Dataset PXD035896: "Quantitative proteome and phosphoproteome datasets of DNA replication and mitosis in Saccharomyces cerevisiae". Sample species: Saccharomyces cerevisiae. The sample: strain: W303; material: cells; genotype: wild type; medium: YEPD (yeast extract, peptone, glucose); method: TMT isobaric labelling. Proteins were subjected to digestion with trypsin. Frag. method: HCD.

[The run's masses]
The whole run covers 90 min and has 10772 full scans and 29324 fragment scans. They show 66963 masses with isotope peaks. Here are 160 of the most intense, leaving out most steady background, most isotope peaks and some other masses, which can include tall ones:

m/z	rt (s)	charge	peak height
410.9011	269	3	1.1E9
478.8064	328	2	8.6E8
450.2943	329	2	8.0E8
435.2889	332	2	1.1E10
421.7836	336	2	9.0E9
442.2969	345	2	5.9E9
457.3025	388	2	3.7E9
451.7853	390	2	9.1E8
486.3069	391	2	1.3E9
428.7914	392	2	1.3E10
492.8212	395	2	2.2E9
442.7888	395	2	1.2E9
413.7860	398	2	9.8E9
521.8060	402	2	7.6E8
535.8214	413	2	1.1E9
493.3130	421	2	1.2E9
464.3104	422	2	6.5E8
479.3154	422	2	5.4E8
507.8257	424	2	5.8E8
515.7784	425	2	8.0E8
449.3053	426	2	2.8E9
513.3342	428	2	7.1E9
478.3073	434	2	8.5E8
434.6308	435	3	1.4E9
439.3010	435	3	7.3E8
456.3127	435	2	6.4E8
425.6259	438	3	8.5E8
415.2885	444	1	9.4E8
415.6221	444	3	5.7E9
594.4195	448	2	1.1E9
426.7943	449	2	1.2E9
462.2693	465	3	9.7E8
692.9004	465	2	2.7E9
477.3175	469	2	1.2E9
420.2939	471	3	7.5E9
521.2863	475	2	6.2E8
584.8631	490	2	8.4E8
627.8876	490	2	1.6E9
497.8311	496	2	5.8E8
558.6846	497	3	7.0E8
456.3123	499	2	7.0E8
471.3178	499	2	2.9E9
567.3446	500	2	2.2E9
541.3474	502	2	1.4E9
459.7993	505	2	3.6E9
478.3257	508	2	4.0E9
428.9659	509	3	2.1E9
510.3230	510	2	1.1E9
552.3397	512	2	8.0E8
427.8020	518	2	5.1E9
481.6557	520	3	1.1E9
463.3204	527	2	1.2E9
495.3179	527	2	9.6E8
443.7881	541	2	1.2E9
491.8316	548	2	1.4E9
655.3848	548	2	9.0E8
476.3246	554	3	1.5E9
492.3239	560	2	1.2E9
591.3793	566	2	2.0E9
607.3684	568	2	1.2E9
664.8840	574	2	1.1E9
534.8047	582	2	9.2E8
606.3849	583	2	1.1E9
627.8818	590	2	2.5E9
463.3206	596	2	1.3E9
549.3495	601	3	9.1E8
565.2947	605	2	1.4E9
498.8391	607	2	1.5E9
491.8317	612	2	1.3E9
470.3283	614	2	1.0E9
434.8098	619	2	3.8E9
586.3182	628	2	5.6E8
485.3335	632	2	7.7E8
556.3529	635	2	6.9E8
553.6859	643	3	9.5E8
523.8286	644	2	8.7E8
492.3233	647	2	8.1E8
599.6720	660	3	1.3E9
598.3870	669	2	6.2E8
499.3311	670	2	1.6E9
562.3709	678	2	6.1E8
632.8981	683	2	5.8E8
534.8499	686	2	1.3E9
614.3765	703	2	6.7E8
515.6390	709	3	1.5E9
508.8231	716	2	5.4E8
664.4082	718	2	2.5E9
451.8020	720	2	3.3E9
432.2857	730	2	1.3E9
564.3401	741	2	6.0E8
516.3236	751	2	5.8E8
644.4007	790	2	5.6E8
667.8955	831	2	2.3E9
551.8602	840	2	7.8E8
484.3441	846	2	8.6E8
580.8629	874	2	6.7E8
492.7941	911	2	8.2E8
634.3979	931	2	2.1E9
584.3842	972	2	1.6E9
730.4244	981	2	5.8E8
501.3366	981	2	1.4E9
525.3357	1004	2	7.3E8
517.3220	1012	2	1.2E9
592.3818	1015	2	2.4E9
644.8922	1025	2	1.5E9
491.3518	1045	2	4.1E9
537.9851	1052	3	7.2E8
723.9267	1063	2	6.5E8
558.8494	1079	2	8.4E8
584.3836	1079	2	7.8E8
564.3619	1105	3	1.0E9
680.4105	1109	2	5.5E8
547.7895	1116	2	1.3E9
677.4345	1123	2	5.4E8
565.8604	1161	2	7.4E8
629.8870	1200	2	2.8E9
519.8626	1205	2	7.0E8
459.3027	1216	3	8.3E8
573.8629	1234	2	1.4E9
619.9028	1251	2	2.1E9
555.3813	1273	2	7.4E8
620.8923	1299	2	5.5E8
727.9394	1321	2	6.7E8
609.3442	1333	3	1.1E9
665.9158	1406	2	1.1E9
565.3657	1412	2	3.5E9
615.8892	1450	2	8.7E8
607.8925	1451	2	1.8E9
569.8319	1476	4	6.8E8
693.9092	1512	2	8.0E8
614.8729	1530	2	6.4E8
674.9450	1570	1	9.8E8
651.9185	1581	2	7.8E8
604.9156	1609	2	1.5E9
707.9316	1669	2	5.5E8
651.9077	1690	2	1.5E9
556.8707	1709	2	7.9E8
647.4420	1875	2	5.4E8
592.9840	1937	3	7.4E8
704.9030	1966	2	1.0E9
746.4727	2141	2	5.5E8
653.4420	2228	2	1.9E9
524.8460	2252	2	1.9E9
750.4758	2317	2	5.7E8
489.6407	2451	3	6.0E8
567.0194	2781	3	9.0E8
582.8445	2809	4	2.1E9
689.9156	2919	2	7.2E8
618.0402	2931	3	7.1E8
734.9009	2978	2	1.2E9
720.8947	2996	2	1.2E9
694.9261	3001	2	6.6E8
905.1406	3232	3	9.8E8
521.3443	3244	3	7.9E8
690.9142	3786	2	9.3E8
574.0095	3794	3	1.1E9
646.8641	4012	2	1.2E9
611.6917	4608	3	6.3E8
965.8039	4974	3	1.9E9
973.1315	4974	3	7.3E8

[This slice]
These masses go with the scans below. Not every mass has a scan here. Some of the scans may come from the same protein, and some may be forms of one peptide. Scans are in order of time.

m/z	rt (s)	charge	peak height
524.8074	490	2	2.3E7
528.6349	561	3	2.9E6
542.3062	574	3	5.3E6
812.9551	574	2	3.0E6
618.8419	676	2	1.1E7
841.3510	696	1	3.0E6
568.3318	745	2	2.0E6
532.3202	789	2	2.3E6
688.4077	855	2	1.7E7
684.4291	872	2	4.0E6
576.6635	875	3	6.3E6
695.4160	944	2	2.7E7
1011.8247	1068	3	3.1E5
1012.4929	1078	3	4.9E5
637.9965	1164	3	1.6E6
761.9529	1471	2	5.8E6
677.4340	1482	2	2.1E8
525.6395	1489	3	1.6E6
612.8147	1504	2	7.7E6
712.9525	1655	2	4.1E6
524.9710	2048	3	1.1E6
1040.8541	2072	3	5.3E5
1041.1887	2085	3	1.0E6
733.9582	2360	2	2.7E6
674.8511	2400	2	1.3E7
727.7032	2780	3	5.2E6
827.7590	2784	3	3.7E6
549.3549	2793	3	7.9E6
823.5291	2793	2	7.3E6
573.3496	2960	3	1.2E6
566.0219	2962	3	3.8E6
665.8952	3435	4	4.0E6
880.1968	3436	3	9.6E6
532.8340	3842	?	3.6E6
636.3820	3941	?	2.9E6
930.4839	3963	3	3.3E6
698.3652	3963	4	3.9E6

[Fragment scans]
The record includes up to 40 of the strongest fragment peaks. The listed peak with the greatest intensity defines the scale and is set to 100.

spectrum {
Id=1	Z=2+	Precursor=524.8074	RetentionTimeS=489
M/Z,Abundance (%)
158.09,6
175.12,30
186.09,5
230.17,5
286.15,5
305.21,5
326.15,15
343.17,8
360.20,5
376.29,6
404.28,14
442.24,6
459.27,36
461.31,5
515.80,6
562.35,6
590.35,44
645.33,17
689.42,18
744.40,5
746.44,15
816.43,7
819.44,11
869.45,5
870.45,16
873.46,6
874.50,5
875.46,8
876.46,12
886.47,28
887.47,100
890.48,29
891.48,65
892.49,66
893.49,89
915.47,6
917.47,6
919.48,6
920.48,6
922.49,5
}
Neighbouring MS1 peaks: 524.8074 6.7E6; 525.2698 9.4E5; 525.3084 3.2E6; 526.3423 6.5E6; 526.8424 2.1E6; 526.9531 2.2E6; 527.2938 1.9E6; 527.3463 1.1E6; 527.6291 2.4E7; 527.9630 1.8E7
Annotation: 158.09: y1-NH3; 175.12: y1; 286.15: y2-NH3; 305.21: cleaved tag; 343.17: y3-NH3; 360.20: y3; 376.29: a1; 404.28: b1; 442.24: y4-NH3; 459.27: y4; 461.31: b2; 515.80: precursor-H2O²⁺; 562.35: a3; 590.35: b3; 645.33: y6; 689.42: b4; 746.44: b5; 874.50: b6
Peptide call: (+304.21)-VGEVGQR
Reliability: almost certain, 99%
From: ARF GAP with effector function(S) (AGE2, A6ZVM5)

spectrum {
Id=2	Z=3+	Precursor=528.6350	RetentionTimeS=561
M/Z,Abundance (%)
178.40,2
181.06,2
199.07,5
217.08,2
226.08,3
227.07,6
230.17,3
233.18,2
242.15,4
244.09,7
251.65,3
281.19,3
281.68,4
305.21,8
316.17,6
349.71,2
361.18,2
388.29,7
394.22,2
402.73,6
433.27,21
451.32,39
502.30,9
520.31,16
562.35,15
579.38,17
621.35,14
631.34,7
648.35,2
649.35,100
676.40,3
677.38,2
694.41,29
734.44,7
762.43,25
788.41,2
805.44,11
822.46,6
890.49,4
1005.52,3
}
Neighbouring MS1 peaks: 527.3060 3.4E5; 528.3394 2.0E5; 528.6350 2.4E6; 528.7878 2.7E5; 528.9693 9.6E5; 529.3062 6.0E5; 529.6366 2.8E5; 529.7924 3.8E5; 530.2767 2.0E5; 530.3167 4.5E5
Annotation: 199.07: int(SE-H2O); 217.08: int(SE); 242.15: int(IQ); 244.09: int(QD); 281.68: y2-NH3²⁺; 305.21: cleaved tag; 402.73: y4-H2O²⁺; 433.27: b1; 451.32: y1; 502.30: b2-H2O; 520.31: b2; 562.35: y2-NH3; 579.38: y2; 621.35: a3; 631.34: b3-H2O; 649.35: b3; 676.40: y3-H2O; 677.38: y3-NH3; 694.41: y3; 734.44: a4; 762.43: b4; 805.44: y4-NH3; 822.46: y4; 890.49: b5; 1005.52: b6
Peptide call: (+304.21)-QSEIQDQK(+304.21)
Reliability: almost certain, 99%
From: Repressible acid phosphatase (PHO5, P00635)

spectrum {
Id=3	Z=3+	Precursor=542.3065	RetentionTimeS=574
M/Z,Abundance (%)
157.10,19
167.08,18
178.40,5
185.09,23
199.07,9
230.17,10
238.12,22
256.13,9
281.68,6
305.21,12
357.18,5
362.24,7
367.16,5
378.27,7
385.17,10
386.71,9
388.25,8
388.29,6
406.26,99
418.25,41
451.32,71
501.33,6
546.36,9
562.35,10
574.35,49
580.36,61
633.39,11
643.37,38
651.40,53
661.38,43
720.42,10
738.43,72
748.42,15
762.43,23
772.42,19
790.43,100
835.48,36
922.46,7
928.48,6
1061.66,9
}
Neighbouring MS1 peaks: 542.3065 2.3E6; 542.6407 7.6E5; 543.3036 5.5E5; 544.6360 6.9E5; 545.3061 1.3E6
Annotation: 157.10: int(PS-CO); 167.08: int(PS-H2O); 185.09: int(PS); 238.12: int(PAS-H2O); 256.13: int(PAS); 281.68: y2-H2O²⁺; 305.21: cleaved tag; 378.27: a1; 385.17: int(PASE); 406.26: b1; 418.25: y5²⁺; 451.32: y1; 546.36: a3; 562.35: y2-H2O; 574.35: b3; 580.36: y2; 633.39: y3-H2O; 643.37: b4-H2O; 651.40: y3; 661.38: b4; 720.42: y4-H2O; 738.43: y4; 762.43: a5; 772.42: b5-H2O; 790.43: b5; 835.48: y5
Peptide call: (+304.21)-TPASEPSAEK(+304.21)
Reliability: almost certain, 99%
From: Small ribosomal subunit protein uS7m (RSM7, P47150)

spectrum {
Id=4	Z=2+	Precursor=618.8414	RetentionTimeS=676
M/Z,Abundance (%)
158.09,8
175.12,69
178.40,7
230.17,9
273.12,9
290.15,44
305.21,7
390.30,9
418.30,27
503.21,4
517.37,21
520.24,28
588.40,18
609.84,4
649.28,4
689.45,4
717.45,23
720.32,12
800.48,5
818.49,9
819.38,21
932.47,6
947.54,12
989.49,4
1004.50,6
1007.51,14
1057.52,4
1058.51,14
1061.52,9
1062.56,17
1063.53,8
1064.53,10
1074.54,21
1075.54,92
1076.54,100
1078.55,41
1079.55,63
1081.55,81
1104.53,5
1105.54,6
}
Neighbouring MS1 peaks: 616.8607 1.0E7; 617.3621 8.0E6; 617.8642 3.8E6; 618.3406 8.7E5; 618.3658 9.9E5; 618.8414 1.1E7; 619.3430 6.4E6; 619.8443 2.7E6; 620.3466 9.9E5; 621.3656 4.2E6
Annotation: 158.09: y1-NH3; 175.12: y1; 273.12: y2-NH3; 290.15: y2; 305.21: cleaved tag; 390.30: a1; 418.30: b1; 503.21: y4-NH3; 517.37: b2; 520.24: y4; 588.40: b3; 609.84: precursor-H2O²⁺; 649.28: y5; 689.45: a4; 717.45: b4; 720.32: y6; 800.48: b5-H2O; 818.49: b5; 819.38: y7; 947.54: b6; 1062.56: b7
Peptide call: (+304.21)-LVAETEDR
Reliability: almost certain, 99%
From: Heat shock protein homolog SSE1 (SSE1, P32589) (or a close relative)

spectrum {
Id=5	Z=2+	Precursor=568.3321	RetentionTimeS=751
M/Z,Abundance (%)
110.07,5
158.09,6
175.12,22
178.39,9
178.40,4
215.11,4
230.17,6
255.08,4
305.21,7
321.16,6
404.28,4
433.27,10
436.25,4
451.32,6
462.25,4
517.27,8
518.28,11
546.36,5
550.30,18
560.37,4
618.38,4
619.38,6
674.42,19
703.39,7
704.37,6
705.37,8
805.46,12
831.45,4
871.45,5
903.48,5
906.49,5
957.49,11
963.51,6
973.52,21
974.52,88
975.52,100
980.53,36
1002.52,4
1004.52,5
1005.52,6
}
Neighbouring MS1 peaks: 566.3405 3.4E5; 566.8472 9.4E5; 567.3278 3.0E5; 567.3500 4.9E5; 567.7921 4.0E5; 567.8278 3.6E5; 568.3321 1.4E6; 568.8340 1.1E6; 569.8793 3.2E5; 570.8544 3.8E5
Annotation: 158.09: y1-NH3; 175.12: y1; 215.11: y2-NH3; 305.21: cleaved tag; 433.27: b1; 462.25: y4; 546.36: b2; 674.42: b3; 703.39: y6; 805.46: b4
Peptide call: (+304.21)-QLQMVGR
Reliability: almost certain, 98%
From: Repressible acid phosphatase (PHO5, P00635)

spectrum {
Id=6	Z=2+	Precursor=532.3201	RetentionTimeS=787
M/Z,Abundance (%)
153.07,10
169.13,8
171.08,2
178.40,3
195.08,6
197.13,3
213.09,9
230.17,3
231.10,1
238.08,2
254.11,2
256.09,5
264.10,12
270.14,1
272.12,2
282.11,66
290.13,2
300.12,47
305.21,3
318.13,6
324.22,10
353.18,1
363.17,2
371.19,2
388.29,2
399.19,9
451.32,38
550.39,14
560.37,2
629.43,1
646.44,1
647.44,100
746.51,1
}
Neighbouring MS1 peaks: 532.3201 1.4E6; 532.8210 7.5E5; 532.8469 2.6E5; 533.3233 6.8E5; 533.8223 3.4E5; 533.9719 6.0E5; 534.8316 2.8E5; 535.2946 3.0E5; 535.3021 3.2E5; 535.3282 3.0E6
Annotation: 169.13: int(VP-CO); 197.13: int(VP); 213.09: b2-H2O; 231.10: b2; 290.13: a3; 300.12: b3-H2O; 305.21: cleaved tag; 318.13: b3; 399.19: b4-H2O; 451.32: y1; 550.39: y2; 629.43: y3-H2O; 647.44: y3; 746.51: y4
Peptide call: (+42.01)-STSVPVK(+304.21)
Reliability: highly likely, 90%
From: ARF GAP with effector function(S) (AGE2, A6ZVM5)

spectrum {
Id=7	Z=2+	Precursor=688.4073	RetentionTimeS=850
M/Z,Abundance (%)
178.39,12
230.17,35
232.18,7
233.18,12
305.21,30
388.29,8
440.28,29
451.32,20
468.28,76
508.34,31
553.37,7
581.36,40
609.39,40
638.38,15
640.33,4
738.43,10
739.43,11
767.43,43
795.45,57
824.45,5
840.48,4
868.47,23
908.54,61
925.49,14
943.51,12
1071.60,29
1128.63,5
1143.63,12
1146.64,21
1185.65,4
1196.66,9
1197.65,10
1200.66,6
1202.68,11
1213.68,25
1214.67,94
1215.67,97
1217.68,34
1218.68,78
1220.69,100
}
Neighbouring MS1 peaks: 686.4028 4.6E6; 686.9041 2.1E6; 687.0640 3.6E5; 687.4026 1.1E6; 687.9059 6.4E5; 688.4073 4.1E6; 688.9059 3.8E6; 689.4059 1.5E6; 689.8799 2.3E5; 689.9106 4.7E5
Annotation: 305.21: cleaved tag; 440.28: a1; 451.32: y1; 468.28: b1; 508.34: y2; 553.37: a2; 581.36: b2; 609.39: y3; 638.38: b3; 738.43: y4; 739.43: a4; 767.43: b4; 795.45: y5; 840.48: a5; 868.47: b5; 908.54: y6; 925.49: b6
Peptide call: (+304.21)-YLGETGK(+304.21)
Reliability: almost certain, 99%
From: Heat shock protein homolog SSE1 (SSE1, P32589)

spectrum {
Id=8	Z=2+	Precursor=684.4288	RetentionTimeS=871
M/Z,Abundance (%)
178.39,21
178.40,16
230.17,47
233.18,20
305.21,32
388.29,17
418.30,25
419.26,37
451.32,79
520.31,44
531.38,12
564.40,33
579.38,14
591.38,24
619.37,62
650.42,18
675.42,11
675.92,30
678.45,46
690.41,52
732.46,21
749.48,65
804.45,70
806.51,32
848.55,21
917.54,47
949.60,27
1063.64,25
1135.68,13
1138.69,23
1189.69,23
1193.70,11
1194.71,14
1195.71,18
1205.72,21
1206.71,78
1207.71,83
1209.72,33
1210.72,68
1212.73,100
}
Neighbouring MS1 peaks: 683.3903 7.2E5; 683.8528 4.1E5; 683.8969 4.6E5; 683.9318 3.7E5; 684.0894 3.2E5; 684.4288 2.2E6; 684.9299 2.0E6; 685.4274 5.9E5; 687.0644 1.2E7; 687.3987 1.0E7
Annotation: 305.21: cleaved tag; 419.26: b1; 451.32: y1; 520.31: b2; 564.40: y2; 591.38: a3; 619.37: b3; 675.42: precursor-H2O²⁺; 675.92: precursor-NH3²⁺; 678.45: y3; 690.41: b4; 732.46: y4-NH3; 749.48: y4; 804.45: b5; 848.55: y5; 917.54: b6; 949.60: y6
Peptide call: (+304.21)-NTVANLK(+304.21)
Reliability: almost certain, 99%
From: Heat shock protein homolog SSE1 (SSE1, P32589)

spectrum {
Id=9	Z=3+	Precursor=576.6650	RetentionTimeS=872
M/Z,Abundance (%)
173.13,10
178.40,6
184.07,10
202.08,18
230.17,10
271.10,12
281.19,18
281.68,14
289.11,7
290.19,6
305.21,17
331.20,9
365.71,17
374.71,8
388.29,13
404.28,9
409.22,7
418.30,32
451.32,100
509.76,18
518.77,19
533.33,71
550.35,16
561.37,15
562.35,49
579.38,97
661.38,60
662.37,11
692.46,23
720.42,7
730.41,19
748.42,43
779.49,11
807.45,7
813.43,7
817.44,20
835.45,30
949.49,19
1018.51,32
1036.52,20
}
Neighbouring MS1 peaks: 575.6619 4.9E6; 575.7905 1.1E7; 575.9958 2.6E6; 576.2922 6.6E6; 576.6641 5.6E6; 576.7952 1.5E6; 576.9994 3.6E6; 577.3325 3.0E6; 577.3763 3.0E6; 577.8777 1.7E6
Annotation: 184.07: int(SN-H2O); 202.08: int(SN); 271.10: int(SSN-H2O); 281.68: y2-NH3²⁺; 289.11: int(SSN); 290.19: y2²⁺; 305.21: cleaved tag; 418.30: b1; 451.32: y1; 533.33: b2; 561.37: y2-H2O; 562.35: y2-NH3; 579.38: y2; 661.38: b3; 692.46: y3; 720.42: a4; 730.41: b4-H2O; 748.42: b4; 779.49: y4; 807.45: a5; 817.44: b5-H2O; 835.45: b5; 949.49: b6; 1018.51: b7-H2O; 1036.52: b7
Peptide call: (+304.21)-LDQSSNSLQK(+304.21)
Reliability: almost certain, 99%
From: ARF GAP with effector function(S) (AGE2, A6ZVM5)

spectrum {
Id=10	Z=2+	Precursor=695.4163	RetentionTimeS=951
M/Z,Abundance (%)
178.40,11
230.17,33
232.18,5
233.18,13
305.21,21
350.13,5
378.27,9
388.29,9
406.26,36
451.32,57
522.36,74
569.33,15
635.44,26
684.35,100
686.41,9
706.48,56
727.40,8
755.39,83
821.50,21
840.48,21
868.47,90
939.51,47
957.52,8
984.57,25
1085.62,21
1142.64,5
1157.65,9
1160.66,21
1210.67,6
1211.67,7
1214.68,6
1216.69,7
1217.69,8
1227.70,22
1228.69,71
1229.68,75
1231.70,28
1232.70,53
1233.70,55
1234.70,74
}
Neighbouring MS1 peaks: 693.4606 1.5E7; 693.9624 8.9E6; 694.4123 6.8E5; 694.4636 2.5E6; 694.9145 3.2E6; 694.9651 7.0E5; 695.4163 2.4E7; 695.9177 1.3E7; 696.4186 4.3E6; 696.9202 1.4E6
Annotation: 305.21: cleaved tag; 350.13: int(YDA); 378.27: a1; 406.26: b1; 451.32: y1; 522.36: y2; 569.33: b2; 635.44: y3; 684.35: b3; 686.41: precursor-H2O²⁺; 706.48: y4; 727.40: a4; 755.39: b4; 821.50: y5; 840.48: a5; 868.47: b5; 939.51: b6; 984.57: y6
Peptide call: (+304.21)-TYDAIAK(+304.21)
Reliability: almost certain, 99%
From: Glycerol-1-phosphate phosphohydrolase 1 (GPP1, P41277)

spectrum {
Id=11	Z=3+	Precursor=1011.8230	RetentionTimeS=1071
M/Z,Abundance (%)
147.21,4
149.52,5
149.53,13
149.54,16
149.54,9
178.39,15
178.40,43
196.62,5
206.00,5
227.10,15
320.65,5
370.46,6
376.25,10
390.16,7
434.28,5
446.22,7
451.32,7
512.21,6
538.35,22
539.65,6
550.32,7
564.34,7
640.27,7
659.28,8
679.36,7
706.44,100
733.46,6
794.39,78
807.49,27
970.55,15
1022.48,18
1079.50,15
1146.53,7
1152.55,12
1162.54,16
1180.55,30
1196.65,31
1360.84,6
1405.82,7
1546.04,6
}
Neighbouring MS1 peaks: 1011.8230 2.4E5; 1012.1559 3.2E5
Annotation: 227.10: int(PE); 376.25: b1; 390.16: int(PEY); 451.32: y1; 538.35: y2; 550.32: b3; 679.36: b4; 706.44: y4; 794.39: b5; 807.49: y5; 970.55: y6; 1022.48: b7; 1079.50: b8; 1152.55: a9; 1162.54: b9-H2O; 1180.55: b9; 1196.65: y8
Peptide call: (+304.21)-ASSEDPMGTPSSNGNTPEYTPASK(+304.21)
Reliability: almost certain, 99%
From: Protein MSO1 (MSO1, P53604)

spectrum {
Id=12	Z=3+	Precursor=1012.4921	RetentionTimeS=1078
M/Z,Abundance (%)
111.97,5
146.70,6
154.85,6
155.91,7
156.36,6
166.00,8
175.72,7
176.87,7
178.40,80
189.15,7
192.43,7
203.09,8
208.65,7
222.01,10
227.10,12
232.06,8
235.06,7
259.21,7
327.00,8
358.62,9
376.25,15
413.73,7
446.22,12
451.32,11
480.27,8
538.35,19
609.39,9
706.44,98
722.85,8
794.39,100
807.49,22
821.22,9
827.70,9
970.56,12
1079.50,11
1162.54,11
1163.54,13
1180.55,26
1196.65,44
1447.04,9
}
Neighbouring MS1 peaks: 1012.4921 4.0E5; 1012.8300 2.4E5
Annotation: 227.10: int(PE); 376.25: b1; 451.32: y1; 538.35: y2; 609.39: y3; 706.44: y4; 794.39: b5; 807.49: y5; 970.56: y6; 1079.50: b8; 1162.54: b9-H2O; 1163.54: b9-H2O isotope; 1180.55: b9; 1196.65: y8
Peptide call: (+304.21)-ASSEDPMGTPSSNGNTPEYTPASK(+304.21) via the M+2 peak
Reliability: about even, 60%
Next best: (+304.21)-ASSEDPMGTPSSN(+0.98)GNTPEYTPASK(+304.21) via the M+1 peak (less likely, 25%); something unlisted (less likely, 15%)
From: Protein MSO1 (MSO1, P53604)

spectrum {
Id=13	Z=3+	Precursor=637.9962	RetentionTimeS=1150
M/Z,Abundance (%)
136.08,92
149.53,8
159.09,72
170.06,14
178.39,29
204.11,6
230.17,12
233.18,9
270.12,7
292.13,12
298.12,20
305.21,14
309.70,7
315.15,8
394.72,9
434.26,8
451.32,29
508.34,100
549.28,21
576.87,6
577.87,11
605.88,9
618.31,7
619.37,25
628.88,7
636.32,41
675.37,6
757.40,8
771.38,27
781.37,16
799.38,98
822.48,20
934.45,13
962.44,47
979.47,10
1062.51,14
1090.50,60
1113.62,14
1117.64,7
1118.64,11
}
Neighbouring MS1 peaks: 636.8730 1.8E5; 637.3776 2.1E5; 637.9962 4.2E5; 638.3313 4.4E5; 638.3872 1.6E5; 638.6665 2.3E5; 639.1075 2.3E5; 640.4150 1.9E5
Annotation: 136.08: immonium Y; 159.09: immonium W; 292.13: int(YQ); 305.21: cleaved tag; 315.15: int(QW); 434.26: b1; 451.32: y1; 508.34: y2; 549.28: b2; 618.31: b3-H2O; 619.37: y3-NH3; 636.32: b3; 771.38: a4; 781.37: b4-H2O; 799.38: b4; 822.48: y4; 934.45: a5; 962.44: b5; 1062.51: a6; 1090.50: b6
Peptide call: (+304.21)-EDSYYQWQGK(+304.21)
Reliability: almost certain, 99%
From: Probable secreted beta-glucosidase UTH1 (UTH1, P36135)

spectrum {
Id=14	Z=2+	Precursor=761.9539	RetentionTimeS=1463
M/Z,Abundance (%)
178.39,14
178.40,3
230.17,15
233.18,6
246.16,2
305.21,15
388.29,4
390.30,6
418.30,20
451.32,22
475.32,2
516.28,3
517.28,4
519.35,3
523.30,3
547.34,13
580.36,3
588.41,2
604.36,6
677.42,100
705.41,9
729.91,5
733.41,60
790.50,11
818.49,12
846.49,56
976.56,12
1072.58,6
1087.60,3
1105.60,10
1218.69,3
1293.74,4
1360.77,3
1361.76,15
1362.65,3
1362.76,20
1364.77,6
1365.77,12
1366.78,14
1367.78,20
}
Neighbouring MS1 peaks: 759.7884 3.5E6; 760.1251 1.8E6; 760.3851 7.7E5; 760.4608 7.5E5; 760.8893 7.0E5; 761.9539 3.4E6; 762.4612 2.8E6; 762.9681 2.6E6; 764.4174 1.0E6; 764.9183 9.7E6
Annotation: 305.21: cleaved tag; 390.30: a1; 418.30: b1; 451.32: y1; 519.35: a2; 547.34: b2; 580.36: y2; 604.36: b3; 677.42: y3; 705.41: a4; 733.41: b4; 790.50: y4; 818.49: a5; 846.49: b5; 976.56: y6; 1072.58: b7; 1087.60: y7-H2O; 1105.60: y7
Peptide call: (+304.21)-LEGEIPEK(+304.21)
Reliability: almost certain, 99%
From: Glycerol-1-phosphate phosphohydrolase 1 (GPP1, P41277)

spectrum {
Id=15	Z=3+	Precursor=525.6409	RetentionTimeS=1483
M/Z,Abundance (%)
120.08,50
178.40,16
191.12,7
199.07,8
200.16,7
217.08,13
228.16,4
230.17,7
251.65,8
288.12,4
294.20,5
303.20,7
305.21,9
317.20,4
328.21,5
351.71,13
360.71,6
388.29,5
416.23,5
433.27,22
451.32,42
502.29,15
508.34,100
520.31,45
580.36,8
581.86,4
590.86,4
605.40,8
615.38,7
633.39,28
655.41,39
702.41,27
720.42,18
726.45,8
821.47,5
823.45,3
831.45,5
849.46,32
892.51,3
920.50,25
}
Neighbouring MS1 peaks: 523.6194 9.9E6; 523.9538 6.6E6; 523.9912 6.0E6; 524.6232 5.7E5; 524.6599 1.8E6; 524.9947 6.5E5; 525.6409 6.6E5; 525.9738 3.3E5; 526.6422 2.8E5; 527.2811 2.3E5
Annotation: 120.08: immonium F; 199.07: int(SE-H2O); 217.08: int(SE); 288.12: int(SEA); 305.21: cleaved tag; 328.21: y3²⁺; 433.27: b1; 451.32: y1; 502.29: b2-H2O; 508.34: y2; 520.31: b2; 605.40: a3; 615.38: b3-H2O; 633.39: b3; 655.41: y3; 702.41: b4-H2O; 720.42: b4; 726.45: y4; 821.47: a5; 831.45: b5-H2O; 849.46: b5; 892.51: a6; 920.50: b6
Peptide call: (+304.21)-QSISEAFGK(+304.21)
Reliability: almost certain, 99%
From: Heat shock protein homolog SSE1 (SSE1, P32589)

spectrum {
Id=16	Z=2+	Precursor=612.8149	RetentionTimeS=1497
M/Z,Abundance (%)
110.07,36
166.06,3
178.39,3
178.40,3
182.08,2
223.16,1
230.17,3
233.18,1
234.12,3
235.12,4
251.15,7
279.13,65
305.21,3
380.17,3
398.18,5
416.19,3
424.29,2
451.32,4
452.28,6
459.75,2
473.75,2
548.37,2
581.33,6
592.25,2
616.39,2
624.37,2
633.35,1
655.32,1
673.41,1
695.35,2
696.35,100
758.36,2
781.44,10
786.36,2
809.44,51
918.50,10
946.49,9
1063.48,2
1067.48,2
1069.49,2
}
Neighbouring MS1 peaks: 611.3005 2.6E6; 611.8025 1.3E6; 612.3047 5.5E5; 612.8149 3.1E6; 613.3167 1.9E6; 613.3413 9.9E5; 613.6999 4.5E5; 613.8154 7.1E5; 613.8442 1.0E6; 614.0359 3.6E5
Annotation: 110.07: immonium H; 182.08: y1; 223.16: int(IH-CO); 235.12: int(HP); 251.15: int(IH); 279.13: y2; 305.21: cleaved tag; 398.18: y3-H2O; 416.19: y3; 424.29: a1; 452.28: b1; 473.75: b5²⁺; 581.33: b2; 696.35: b3; 781.44: a4; 809.44: b4; 918.50: a5; 946.49: b5
Peptide call: (+304.21)-FEDIHPY
Reliability: almost certain, 99%
From: Heat shock protein homolog SSE1 (SSE1, P32589)

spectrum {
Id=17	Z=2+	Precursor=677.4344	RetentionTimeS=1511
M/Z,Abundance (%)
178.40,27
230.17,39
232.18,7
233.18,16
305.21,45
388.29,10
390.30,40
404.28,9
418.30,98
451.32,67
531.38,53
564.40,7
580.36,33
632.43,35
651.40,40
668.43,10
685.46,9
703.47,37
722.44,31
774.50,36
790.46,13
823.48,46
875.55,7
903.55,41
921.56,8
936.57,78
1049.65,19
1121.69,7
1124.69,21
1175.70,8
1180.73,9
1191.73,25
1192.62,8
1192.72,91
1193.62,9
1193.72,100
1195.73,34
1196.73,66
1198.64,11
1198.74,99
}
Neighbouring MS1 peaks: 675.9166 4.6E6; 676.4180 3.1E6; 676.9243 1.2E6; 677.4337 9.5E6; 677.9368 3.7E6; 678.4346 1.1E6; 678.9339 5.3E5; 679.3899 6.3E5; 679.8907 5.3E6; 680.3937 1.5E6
Annotation: 305.21: cleaved tag; 390.30: a1; 418.30: b1; 451.32: y1; 531.38: b2; 580.36: y2; 632.43: b3; 651.40: y3; 668.43: precursor-H2O²⁺; 685.46: b4-H2O; 703.47: b4; 722.44: y4; 774.50: b5; 823.48: y5; 875.55: a6; 903.55: b6; 936.57: y6
Peptide call: (+304.21)-ILTAAEK(+304.21)
Reliability: almost certain, 99%
From: Heat shock protein homolog SSE1 (SSE1, P32589)

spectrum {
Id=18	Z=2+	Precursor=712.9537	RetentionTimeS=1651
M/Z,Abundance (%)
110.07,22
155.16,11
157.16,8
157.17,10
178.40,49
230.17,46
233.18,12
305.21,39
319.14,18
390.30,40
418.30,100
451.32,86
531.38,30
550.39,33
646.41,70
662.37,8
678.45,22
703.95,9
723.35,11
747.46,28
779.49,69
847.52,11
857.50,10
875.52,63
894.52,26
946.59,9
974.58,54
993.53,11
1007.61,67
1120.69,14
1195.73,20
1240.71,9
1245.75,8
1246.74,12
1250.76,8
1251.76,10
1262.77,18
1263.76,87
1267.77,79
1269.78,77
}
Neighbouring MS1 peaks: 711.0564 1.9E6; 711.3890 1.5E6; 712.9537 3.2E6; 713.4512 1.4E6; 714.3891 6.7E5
Annotation: 305.21: cleaved tag; 390.30: a1; 418.30: b1; 451.32: y1; 531.38: b2; 550.39: y2; 646.41: b3; 678.45: y3; 703.95: precursor-H2O²⁺; 747.46: b4; 779.49: y4; 847.52: a5; 857.50: b5-H2O; 875.52: b5; 894.52: y5; 946.59: a6; 974.58: b6; 1007.61: y6
Peptide call: (+304.21)-ILDTQVK(+304.21)
Reliability: almost certain, 99%
From: Protein MSO1 (MSO1, P53604)

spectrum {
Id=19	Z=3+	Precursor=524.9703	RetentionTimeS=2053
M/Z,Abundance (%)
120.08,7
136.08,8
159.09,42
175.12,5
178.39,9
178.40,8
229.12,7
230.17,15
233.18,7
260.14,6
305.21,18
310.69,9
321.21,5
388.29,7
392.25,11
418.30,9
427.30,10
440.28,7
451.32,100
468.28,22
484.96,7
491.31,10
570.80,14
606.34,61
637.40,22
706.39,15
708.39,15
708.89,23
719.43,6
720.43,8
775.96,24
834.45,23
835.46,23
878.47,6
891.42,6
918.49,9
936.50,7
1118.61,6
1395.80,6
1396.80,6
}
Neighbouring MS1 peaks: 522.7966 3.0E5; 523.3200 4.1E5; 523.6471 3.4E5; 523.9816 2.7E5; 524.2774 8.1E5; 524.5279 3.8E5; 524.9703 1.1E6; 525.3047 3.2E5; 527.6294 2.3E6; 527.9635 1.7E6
Annotation: 159.09: immonium W; 229.12: int(DL); 305.21: cleaved tag; 310.69: y2-NH3²⁺; 392.25: b1; 451.32: y1; 491.31: b2; 606.34: b3; 637.40: y2; 719.43: b4; 720.43: b4 isotope; 834.45: b5; 835.46: y4-H2O
Peptide call: (+304.21)-SVDLDTWK(+304.21) via the M+1 peak
Reliability: almost certain, 99%
From: ARF GAP with effector function(S) (AGE2, A6ZVM5)

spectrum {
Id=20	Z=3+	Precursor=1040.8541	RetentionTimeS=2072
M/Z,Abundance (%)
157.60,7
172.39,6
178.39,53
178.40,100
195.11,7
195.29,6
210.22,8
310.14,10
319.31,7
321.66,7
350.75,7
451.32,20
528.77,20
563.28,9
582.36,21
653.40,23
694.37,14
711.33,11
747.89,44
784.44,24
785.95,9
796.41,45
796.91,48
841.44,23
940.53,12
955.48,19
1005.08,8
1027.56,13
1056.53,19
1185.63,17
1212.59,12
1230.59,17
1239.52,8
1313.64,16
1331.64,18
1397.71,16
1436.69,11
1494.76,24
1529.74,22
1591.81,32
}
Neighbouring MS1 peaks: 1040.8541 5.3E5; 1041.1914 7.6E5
Annotation: 195.11: int(PP); 310.14: int(PPD); 451.32: y1; 582.36: y2; 653.40: y3; 694.37: b4; 747.89: y12²⁺; 784.44: y4; 796.41: y13²⁺; 796.91: y13²⁺ isotope; 841.44: b5; 940.53: y6; 955.48: b6; 1027.56: y7; 1056.53: b7; 1185.63: y9; 1212.59: b9-H2O; 1230.59: b9; 1313.64: b10-H2O; 1331.64: b10; 1397.71: y11; 1494.76: y12; 1529.74: b12; 1591.81: y13
Peptide call: (+304.21)-TSNSFNTSSTPTPPPDASSGVMAMK(+304.21)
Reliability: almost certain, 99%
From: Protein MSO1 (MSO1, P53604)

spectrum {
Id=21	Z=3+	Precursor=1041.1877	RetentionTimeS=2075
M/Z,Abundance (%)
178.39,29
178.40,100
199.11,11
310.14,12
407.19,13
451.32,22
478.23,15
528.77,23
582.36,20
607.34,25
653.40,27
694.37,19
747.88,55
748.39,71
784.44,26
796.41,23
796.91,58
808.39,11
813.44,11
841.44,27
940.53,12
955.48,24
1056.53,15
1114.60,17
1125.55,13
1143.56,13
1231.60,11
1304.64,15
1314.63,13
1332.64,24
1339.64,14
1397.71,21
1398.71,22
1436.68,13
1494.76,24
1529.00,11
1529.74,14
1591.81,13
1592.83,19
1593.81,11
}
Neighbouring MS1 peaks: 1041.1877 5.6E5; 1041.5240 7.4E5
Annotation: 199.11: int(TP); 310.14: int(PPD); 407.19: int(PPPD); 451.32: y1; 478.23: int(PPPDA); 582.36: y2; 607.34: b3; 653.40: y3; 694.37: b4; 747.88: y12²⁺; 748.39: y12²⁺ isotope; 784.44: y4; 796.41: y13²⁺; 796.91: y13²⁺ isotope; 813.44: a5; 841.44: b5; 940.53: y6; 955.48: b6; 1056.53: b7; 1114.60: y8; 1125.55: b8-H2O; 1143.56: b8; 1314.63: y23²⁺; 1397.71: y11; 1398.71: y11 isotope; 1494.76: y12; 1529.74: b12; 1591.81: y13; 1592.83: y13 isotope
Peptide call: (+304.21)-TSNSFNTSSTPTPPPDASSGVMAMK(+304.21) via the M+1 peak
Reliability: almost certain, 99%
From: Protein MSO1 (MSO1, P53604)

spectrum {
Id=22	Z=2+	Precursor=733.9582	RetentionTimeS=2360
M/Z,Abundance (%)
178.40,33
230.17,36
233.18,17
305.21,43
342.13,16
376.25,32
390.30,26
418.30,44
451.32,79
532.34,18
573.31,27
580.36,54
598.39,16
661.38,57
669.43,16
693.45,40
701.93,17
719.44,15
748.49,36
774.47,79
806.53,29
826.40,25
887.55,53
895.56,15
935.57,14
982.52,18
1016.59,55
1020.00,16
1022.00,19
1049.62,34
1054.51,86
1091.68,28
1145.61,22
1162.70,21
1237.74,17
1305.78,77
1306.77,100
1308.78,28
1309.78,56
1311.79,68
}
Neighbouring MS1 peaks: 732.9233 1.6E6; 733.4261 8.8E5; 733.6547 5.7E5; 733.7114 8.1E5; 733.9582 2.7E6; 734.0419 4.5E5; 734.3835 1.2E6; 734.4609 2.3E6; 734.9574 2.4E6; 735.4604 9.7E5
Annotation: 305.21: cleaved tag; 390.30: a1; 418.30: b1; 451.32: y1; 532.34: b2; 580.36: y2; 661.38: b3; 693.45: y3; 774.47: b4; 806.53: y4; 887.55: b5; 935.57: y5; 1016.59: b6; 1049.62: y6
Peptide call: (+304.21)-LNELIEK(+304.21)
Reliability: almost certain, 99%
From: Heat shock protein homolog SSE1 (SSE1, P32589) (or a close relative)

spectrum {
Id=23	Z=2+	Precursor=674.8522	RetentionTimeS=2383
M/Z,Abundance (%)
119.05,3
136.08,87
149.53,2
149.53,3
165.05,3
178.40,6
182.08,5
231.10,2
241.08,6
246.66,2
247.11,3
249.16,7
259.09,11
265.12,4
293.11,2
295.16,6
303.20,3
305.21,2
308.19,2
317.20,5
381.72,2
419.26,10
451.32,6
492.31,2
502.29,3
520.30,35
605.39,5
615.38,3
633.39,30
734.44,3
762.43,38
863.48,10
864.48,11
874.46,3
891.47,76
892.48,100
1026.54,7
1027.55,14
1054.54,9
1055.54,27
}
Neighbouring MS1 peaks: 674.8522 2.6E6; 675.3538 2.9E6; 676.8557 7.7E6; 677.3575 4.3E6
Annotation: 136.08: immonium Y; 182.08: y1; 231.10: int(EE-CO); 241.08: int(EE-H2O); 259.09: int(EE); 265.12: int(EY-CO); 293.11: int(EY); 295.16: y2; 305.21: cleaved tag; 419.26: b1; 492.31: a2; 502.29: b2-H2O; 520.30: b2; 605.39: a3; 615.38: b3-H2O; 633.39: b3; 734.44: a4; 762.43: b4; 863.48: a5; 891.47: b5; 1026.54: a6; 1054.54: b6
Peptide call: (+304.21)-NTLEEYIY
Reliability: almost certain, 99%
From: Heat shock protein homolog SSE1 (SSE1, P32589)

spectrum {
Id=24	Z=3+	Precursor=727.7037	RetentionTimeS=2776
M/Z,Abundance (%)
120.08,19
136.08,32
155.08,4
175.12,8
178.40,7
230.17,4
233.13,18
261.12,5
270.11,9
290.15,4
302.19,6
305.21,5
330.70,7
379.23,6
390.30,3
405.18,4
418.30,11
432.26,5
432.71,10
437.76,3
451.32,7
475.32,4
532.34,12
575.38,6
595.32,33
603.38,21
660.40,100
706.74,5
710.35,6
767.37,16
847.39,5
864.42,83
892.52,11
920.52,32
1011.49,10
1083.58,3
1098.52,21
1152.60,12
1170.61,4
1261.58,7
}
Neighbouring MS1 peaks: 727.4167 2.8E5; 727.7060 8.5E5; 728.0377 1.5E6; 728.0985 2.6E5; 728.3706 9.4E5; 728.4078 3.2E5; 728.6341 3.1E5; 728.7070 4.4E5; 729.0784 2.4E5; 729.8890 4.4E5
Annotation: 120.08: immonium F; 136.08: immonium Y; 155.08: int(GP); 175.12: y1; 233.13: int(PY-CO); 261.12: int(PY); 270.11: int(PGD); 305.21: cleaved tag; 390.30: a1; 418.30: b1; 432.26: y4; 432.71: y8²⁺; 475.32: b2; 532.34: b3; 575.38: a4; 595.32: y5; 603.38: b4; 660.40: b5; 710.35: y6; 767.37: y7; 847.39: y8-NH3; 864.42: y8; 892.52: a7; 920.52: b7; 1011.49: y9; 1083.58: b8; 1098.52: y10; 1152.60: b9-H2O; 1170.61: b9; 1261.58: y11
Peptide call: (+304.21)-LGGAGPYYSFPGDYGISR
Reliability: almost certain, 99%
From: Repressible acid phosphatase (PHO5, P00635)

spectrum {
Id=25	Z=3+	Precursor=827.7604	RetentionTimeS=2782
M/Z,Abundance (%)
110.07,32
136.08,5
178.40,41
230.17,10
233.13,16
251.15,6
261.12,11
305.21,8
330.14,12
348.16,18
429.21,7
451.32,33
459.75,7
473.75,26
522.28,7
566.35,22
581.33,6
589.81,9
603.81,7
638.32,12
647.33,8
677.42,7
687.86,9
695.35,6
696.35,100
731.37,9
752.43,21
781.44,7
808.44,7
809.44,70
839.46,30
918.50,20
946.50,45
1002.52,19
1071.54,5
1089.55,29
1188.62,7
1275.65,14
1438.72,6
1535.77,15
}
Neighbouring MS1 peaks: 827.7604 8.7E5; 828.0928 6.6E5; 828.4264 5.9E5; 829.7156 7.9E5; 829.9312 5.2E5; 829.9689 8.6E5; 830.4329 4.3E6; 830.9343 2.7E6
Relative to scan 16, the neutral mass is about 1256.64 Da heavier. Shared peaks include that scan's b2, b3, b4, b5 and b5²⁺. Shifted by that mass: scan 16's y1 to 1438.72 (y9 here), y2 to 1535.77 (y10 here).
Annotation: 110.07: immonium H; 136.08: immonium Y; 233.13: int(PY-CO); 251.15: int(IH); 261.12: int(PY); 305.21: cleaved tag; 330.14: int(PYS-H2O); 348.16: int(PYS); 451.32: y1; 473.75: b5²⁺; 522.28: b6²⁺; 566.35: y2; 581.33: b2; 603.81: b7²⁺; 647.33: b8²⁺; 687.86: b9-H2O²⁺; 696.35: b3; 731.37: b10-H2O²⁺; 752.43: y3; 781.44: a4; 809.44: b4; 839.46: y4; 918.50: a5; 946.50: b5; 1002.52: y5; 1071.54: y6-H2O; 1089.55: y6; 1188.62: y7; 1275.65: y8; 1438.72: y9; 1535.77: y10
Peptide call: (+304.21)-FEDIHPYSVSYSWDK(+304.21)
Reliability: almost certain, 99%
From: Heat shock protein homolog SSE1 (SSE1, P32589)

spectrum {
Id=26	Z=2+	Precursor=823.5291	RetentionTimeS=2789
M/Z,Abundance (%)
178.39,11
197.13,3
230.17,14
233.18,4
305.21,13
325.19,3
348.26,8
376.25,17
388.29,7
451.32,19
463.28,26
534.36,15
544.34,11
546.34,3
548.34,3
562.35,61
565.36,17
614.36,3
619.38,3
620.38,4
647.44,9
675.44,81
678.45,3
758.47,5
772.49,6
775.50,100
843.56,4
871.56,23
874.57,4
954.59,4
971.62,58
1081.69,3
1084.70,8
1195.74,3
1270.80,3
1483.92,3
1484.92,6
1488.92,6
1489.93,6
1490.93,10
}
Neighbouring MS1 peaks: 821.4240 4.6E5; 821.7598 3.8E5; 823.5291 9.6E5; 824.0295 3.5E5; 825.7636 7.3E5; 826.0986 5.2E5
Annotation: 197.13: int(PV); 305.21: cleaved tag; 325.19: int(PLN); 348.26: a1; 376.25: b1; 451.32: y1; 463.28: b2; 534.36: a3; 544.34: b3-H2O; 548.34: y2-NH3; 562.35: b3; 565.36: y2; 647.44: a4; 675.44: b4; 678.45: y3; 758.47: y4-NH3; 772.49: b5; 775.50: y4; 843.56: a6; 871.56: b6; 874.57: y5; 954.59: y6-NH3; 971.62: y6; 1081.69: b8; 1084.70: y7; 1195.74: b9; 1270.80: y9
Peptide call: (+304.21)-ASVIPVPLNK(+304.21)
Reliability: almost certain, 99%
From: Small ribosomal subunit protein uS7m (RSM7, P47150)

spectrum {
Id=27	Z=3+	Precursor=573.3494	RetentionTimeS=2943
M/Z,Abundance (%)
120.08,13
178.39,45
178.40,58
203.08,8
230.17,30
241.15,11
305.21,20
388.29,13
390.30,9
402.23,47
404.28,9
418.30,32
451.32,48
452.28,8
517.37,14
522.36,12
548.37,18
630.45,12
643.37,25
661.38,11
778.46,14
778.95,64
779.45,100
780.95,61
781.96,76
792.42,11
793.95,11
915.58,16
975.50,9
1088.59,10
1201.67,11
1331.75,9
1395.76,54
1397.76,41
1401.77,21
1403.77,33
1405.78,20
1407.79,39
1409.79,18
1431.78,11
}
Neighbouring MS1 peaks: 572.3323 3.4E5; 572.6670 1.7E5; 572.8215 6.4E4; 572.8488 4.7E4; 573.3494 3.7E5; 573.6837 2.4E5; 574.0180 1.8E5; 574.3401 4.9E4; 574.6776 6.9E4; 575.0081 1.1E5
Annotation: no assignments
Peptide call: no confident match

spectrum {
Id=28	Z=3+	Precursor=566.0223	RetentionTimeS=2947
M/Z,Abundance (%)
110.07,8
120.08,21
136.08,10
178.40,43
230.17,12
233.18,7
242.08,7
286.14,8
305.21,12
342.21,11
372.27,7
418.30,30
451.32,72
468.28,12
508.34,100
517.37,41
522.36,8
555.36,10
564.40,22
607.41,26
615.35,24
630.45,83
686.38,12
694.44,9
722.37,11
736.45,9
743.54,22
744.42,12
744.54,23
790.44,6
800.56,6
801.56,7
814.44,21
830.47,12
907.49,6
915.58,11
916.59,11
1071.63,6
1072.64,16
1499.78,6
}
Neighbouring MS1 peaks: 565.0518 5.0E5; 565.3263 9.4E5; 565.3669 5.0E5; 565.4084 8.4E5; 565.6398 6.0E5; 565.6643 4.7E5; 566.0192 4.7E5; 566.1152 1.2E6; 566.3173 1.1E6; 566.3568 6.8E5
Annotation: 286.14: int(LGD); 305.21: cleaved tag; 418.30: b1; 451.32: y1; 508.34: y2; 517.37: b2; 607.41: y3; 630.45: b3; 694.44: y4; 743.54: b4; 800.56: b5; 915.58: b6; 916.59: b6 isotope; 1071.63: b8-H2O
Peptide call: (+304.21)-LVLLGDSSVGK(+304.21)
Reliability: almost certain, 99%
From: GTP-binding protein YPT52 (YPT52, P36018)

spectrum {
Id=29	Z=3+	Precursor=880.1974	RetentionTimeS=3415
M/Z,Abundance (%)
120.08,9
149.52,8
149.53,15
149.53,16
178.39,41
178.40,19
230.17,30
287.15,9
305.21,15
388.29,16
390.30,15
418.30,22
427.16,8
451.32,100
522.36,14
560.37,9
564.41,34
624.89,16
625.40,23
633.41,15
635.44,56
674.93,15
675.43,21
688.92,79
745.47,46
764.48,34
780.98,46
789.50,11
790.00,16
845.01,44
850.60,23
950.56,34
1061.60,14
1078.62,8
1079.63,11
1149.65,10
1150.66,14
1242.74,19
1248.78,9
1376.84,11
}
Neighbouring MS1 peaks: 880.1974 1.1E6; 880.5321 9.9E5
Annotation: 305.21: cleaved tag; 390.30: a1; 418.30: b1; 451.32: y1; 560.37: b5²⁺; 564.41: y2; 624.89: b6²⁺; 625.40: b6²⁺ isotope; 635.44: y3; 688.92: b7²⁺; 745.47: b8²⁺; 764.48: y4; 780.98: b9²⁺; 845.01: b10²⁺; 850.60: b2; 950.56: y5; 1061.60: y6-NH3; 1078.62: y6; 1079.63: y6 isotope; 1149.65: y7; 1150.66: y7 isotope; 1248.78: b6; 1376.84: b7
Peptide call: (+304.21)-IK(+304.21)PTAEQLAQWEALK(+304.21)
Reliability: almost certain, 99%
From: Small ribosomal subunit protein uS7m (RSM7, P47150)

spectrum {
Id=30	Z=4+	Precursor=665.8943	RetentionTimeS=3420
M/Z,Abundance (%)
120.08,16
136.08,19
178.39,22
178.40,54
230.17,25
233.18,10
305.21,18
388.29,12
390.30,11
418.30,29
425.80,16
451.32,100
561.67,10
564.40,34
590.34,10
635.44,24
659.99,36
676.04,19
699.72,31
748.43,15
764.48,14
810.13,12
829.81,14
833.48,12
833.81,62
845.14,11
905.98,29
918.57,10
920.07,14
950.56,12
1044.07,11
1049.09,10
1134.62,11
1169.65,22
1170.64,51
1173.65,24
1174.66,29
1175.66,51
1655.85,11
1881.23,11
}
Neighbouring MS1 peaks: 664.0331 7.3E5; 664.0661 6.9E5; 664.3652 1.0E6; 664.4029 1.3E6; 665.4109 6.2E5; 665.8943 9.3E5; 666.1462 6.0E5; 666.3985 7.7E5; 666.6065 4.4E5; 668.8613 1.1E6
Relative to scan 29, the neutral mass is about 21.98 Da heavier. Shared peaks include scan 29's b1, y1, y2, y3, y4 and y5.
Annotation: 305.21: cleaved tag; 390.30: a1; 418.30: b1; 425.80: b2²⁺; 451.32: y1; 564.40: y2; 635.44: y3; 748.43: y14³⁺; 764.48: y4; 905.98: y13²⁺; 950.56: y5; 1049.09: b13²⁺
Peptide call: (+304.21)-IK(+304.21)PTAEQLAQWEALK(+304.21) + a sodium ion in place of a proton (+21.982 Da) (site open)
Reliability: highly likely, 90%
From: Small ribosomal subunit protein uS7m (RSM7, P47150)

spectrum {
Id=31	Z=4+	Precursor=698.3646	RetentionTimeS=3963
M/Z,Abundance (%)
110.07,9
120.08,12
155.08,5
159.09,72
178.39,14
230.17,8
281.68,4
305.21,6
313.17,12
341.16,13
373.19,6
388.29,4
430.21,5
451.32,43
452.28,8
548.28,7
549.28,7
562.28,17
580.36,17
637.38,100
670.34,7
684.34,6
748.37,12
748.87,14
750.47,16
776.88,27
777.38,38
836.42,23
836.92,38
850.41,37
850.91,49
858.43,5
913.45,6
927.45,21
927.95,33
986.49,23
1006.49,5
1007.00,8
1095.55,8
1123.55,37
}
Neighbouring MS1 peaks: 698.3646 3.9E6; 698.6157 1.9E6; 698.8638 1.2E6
Annotation: 110.07: immonium H; 120.08: immonium F; 155.08: int(PG); 159.09: immonium W; 281.68: y2-H2O²⁺; 305.21: cleaved tag; 341.16: int(PGW); 373.19: int(PFQ); 430.21: int(PFQG); 451.32: y1; 452.28: b1; 562.28: b6²⁺; 580.36: y2; 637.38: y3; 684.34: b8²⁺; 748.37: b9²⁺; 748.87: b9²⁺ isotope; 750.47: y4; 776.88: b10²⁺; 777.38: b10²⁺ isotope; 850.41: b11²⁺; 850.91: b11²⁺ isotope; 858.43: b4; 927.45: b13²⁺; 927.95: b13²⁺ isotope; 986.49: b5; 1095.55: a6; 1123.55: b6
Peptide call: (+304.21)-FYENQHPFQGFPGWLGEK(+304.21) via the M+1 peak
Reliability: almost certain, 99%
From: Protein MSO1 (MSO1, P53604)

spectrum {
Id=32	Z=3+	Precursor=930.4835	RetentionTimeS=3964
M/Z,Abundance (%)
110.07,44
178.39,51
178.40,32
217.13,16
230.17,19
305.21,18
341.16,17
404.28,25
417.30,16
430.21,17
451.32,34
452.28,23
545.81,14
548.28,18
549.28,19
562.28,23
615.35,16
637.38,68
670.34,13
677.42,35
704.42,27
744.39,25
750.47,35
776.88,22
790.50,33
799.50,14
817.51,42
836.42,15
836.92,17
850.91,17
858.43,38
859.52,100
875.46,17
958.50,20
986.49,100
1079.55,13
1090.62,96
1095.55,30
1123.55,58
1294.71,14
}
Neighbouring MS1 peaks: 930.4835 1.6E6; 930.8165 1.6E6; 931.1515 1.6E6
Annotation: 110.07: immonium H; 305.21: cleaved tag; 341.16: int(PGW); 430.21: int(PFQG); 451.32: y1; 452.28: b1; 545.81: y7²⁺; 562.28: b6²⁺; 615.35: b2; 637.38: y3; 744.39: b3; 750.47: y4; 776.88: b10²⁺; 858.43: b4; 958.50: a5; 986.49: b5; 1090.62: y7; 1095.55: a6; 1123.55: b6; 1294.71: y9
Peptide call: (+304.21)-FYENQHPFQGFPGWLGEK(+304.21)
Reliability: almost certain, 99%
From: Protein MSO1 (MSO1, P53604)

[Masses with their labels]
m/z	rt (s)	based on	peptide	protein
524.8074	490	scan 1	(+304.21)-VGEVGQR	AGE2
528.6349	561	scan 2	(+304.21)-QSEIQDQK(+304.21)	PHO5
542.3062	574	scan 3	(+304.21)-TPASEPSAEK(+304.21)	RSM7
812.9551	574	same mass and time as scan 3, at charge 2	(+304.21)-TPASEPSAEK(+304.21)	RSM7
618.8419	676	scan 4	(+304.21)-LVAETEDR	SSE1 (or a close relative)
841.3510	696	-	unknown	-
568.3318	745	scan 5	(+304.21)-QLQMVGR	PHO5
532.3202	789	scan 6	(+42.01)-STSVPVK(+304.21)	AGE2
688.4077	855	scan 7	(+304.21)-YLGETGK(+304.21)	SSE1
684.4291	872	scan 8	(+304.21)-NTVANLK(+304.21)	SSE1
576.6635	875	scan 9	(+304.21)-LDQSSNSLQK(+304.21)	AGE2
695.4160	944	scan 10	(+304.21)-TYDAIAK(+304.21)	GPP1
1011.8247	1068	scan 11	(+304.21)-ASSEDPMGTPSSNGNTPEYTPASK(+304.21)	MSO1
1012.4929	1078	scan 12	(+304.21)-ASSEDPMGTPSSNGNTPEYTPASK(+304.21) via the M+2 peak (uncertain)	MSO1
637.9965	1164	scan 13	(+304.21)-EDSYYQWQGK(+304.21)	UTH1
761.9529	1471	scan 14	(+304.21)-LEGEIPEK(+304.21)	GPP1
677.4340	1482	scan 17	(+304.21)-ILTAAEK(+304.21)	SSE1
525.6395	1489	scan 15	(+304.21)-QSISEAFGK(+304.21)	SSE1
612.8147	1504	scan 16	(+304.21)-FEDIHPY	SSE1
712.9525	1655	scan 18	(+304.21)-ILDTQVK(+304.21)	MSO1
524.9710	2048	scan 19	(+304.21)-SVDLDTWK(+304.21) via the M+1 peak	AGE2
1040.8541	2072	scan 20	(+304.21)-TSNSFNTSSTPTPPPDASSGVMAMK(+304.21)	MSO1
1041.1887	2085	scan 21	(+304.21)-TSNSFNTSSTPTPPPDASSGVMAMK(+304.21) via the M+1 peak	MSO1
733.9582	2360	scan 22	(+304.21)-LNELIEK(+304.21)	SSE1 (or a close relative)
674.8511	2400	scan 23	(+304.21)-NTLEEYIY	SSE1
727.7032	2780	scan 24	(+304.21)-LGGAGPYYSFPGDYGISR	PHO5
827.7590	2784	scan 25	(+304.21)-FEDIHPYSVSYSWDK(+304.21)	SSE1
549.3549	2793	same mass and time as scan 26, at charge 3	(+304.21)-ASVIPVPLNK(+304.21)	RSM7
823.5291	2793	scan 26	(+304.21)-ASVIPVPLNK(+304.21)	RSM7
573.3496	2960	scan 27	unknown	-
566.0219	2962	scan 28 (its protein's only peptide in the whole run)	(+304.21)-LVLLGDSSVGK(+304.21)	YPT52 (rests on one peptide)
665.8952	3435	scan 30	(+304.21)-IK(+304.21)PTAEQLAQWEALK(+304.21) with a sodium ion in place of a proton (+21.982 Da) (unlocalised)	RSM7
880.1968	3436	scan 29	(+304.21)-IK(+304.21)PTAEQLAQWEALK(+304.21)	RSM7
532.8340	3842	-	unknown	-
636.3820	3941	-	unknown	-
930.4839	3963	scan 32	(+304.21)-FYENQHPFQGFPGWLGEK(+304.21)	MSO1
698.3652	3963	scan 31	(+304.21)-FYENQHPFQGFPGWLGEK(+304.21) via the M+1 peak	MSO1

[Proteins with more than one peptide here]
- Scans 1, 6, 9 and 19: 4 peptides of ARF GAP with effector function(S) (AGE2, A6ZVM5). These scans cover residues 2-8, 63-70, 156-165 and 219-225 of its 298 residues.
- Scans 2, 5 and 24: 3 peptides of Repressible acid phosphatase (PHO5, P00635). These scans cover residues 41-58, 68-74 and 323-330 of its 467 residues.
- Scans 3, 26, 29 and 30: 3 peptides of Small ribosomal subunit protein uS7m (RSM7, P47150). These scans cover residues 32-41, 88-102 and 176-185 of its 247 residues.
- Scans 4, 7, 8, 15, 16, 17, 22, 23 and 25: 9 peptides of Heat shock protein homolog SSE1 (SSE1, P32589). These scans cover residues 48-54, 63-69, 267-273, 352-360, 394-408, 547-553, 563-570 and 572-579 of its 693 residues. 2 of the peptides could also come from a close relative.
- Scans 10 and 14: 2 peptides of Glycerol-1-phosphate phosphohydrolase 1 (GPP1, P41277). These scans cover residues 58-64 and 78-85 of its 250 residues.
- Scans 11, 12, 18, 20, 21, 31 and 32: 4 peptides of Protein MSO1 (MSO1, P53604). These scans cover residues 56-73, 82-88, 109-132 and 174-198 of its 210 residues.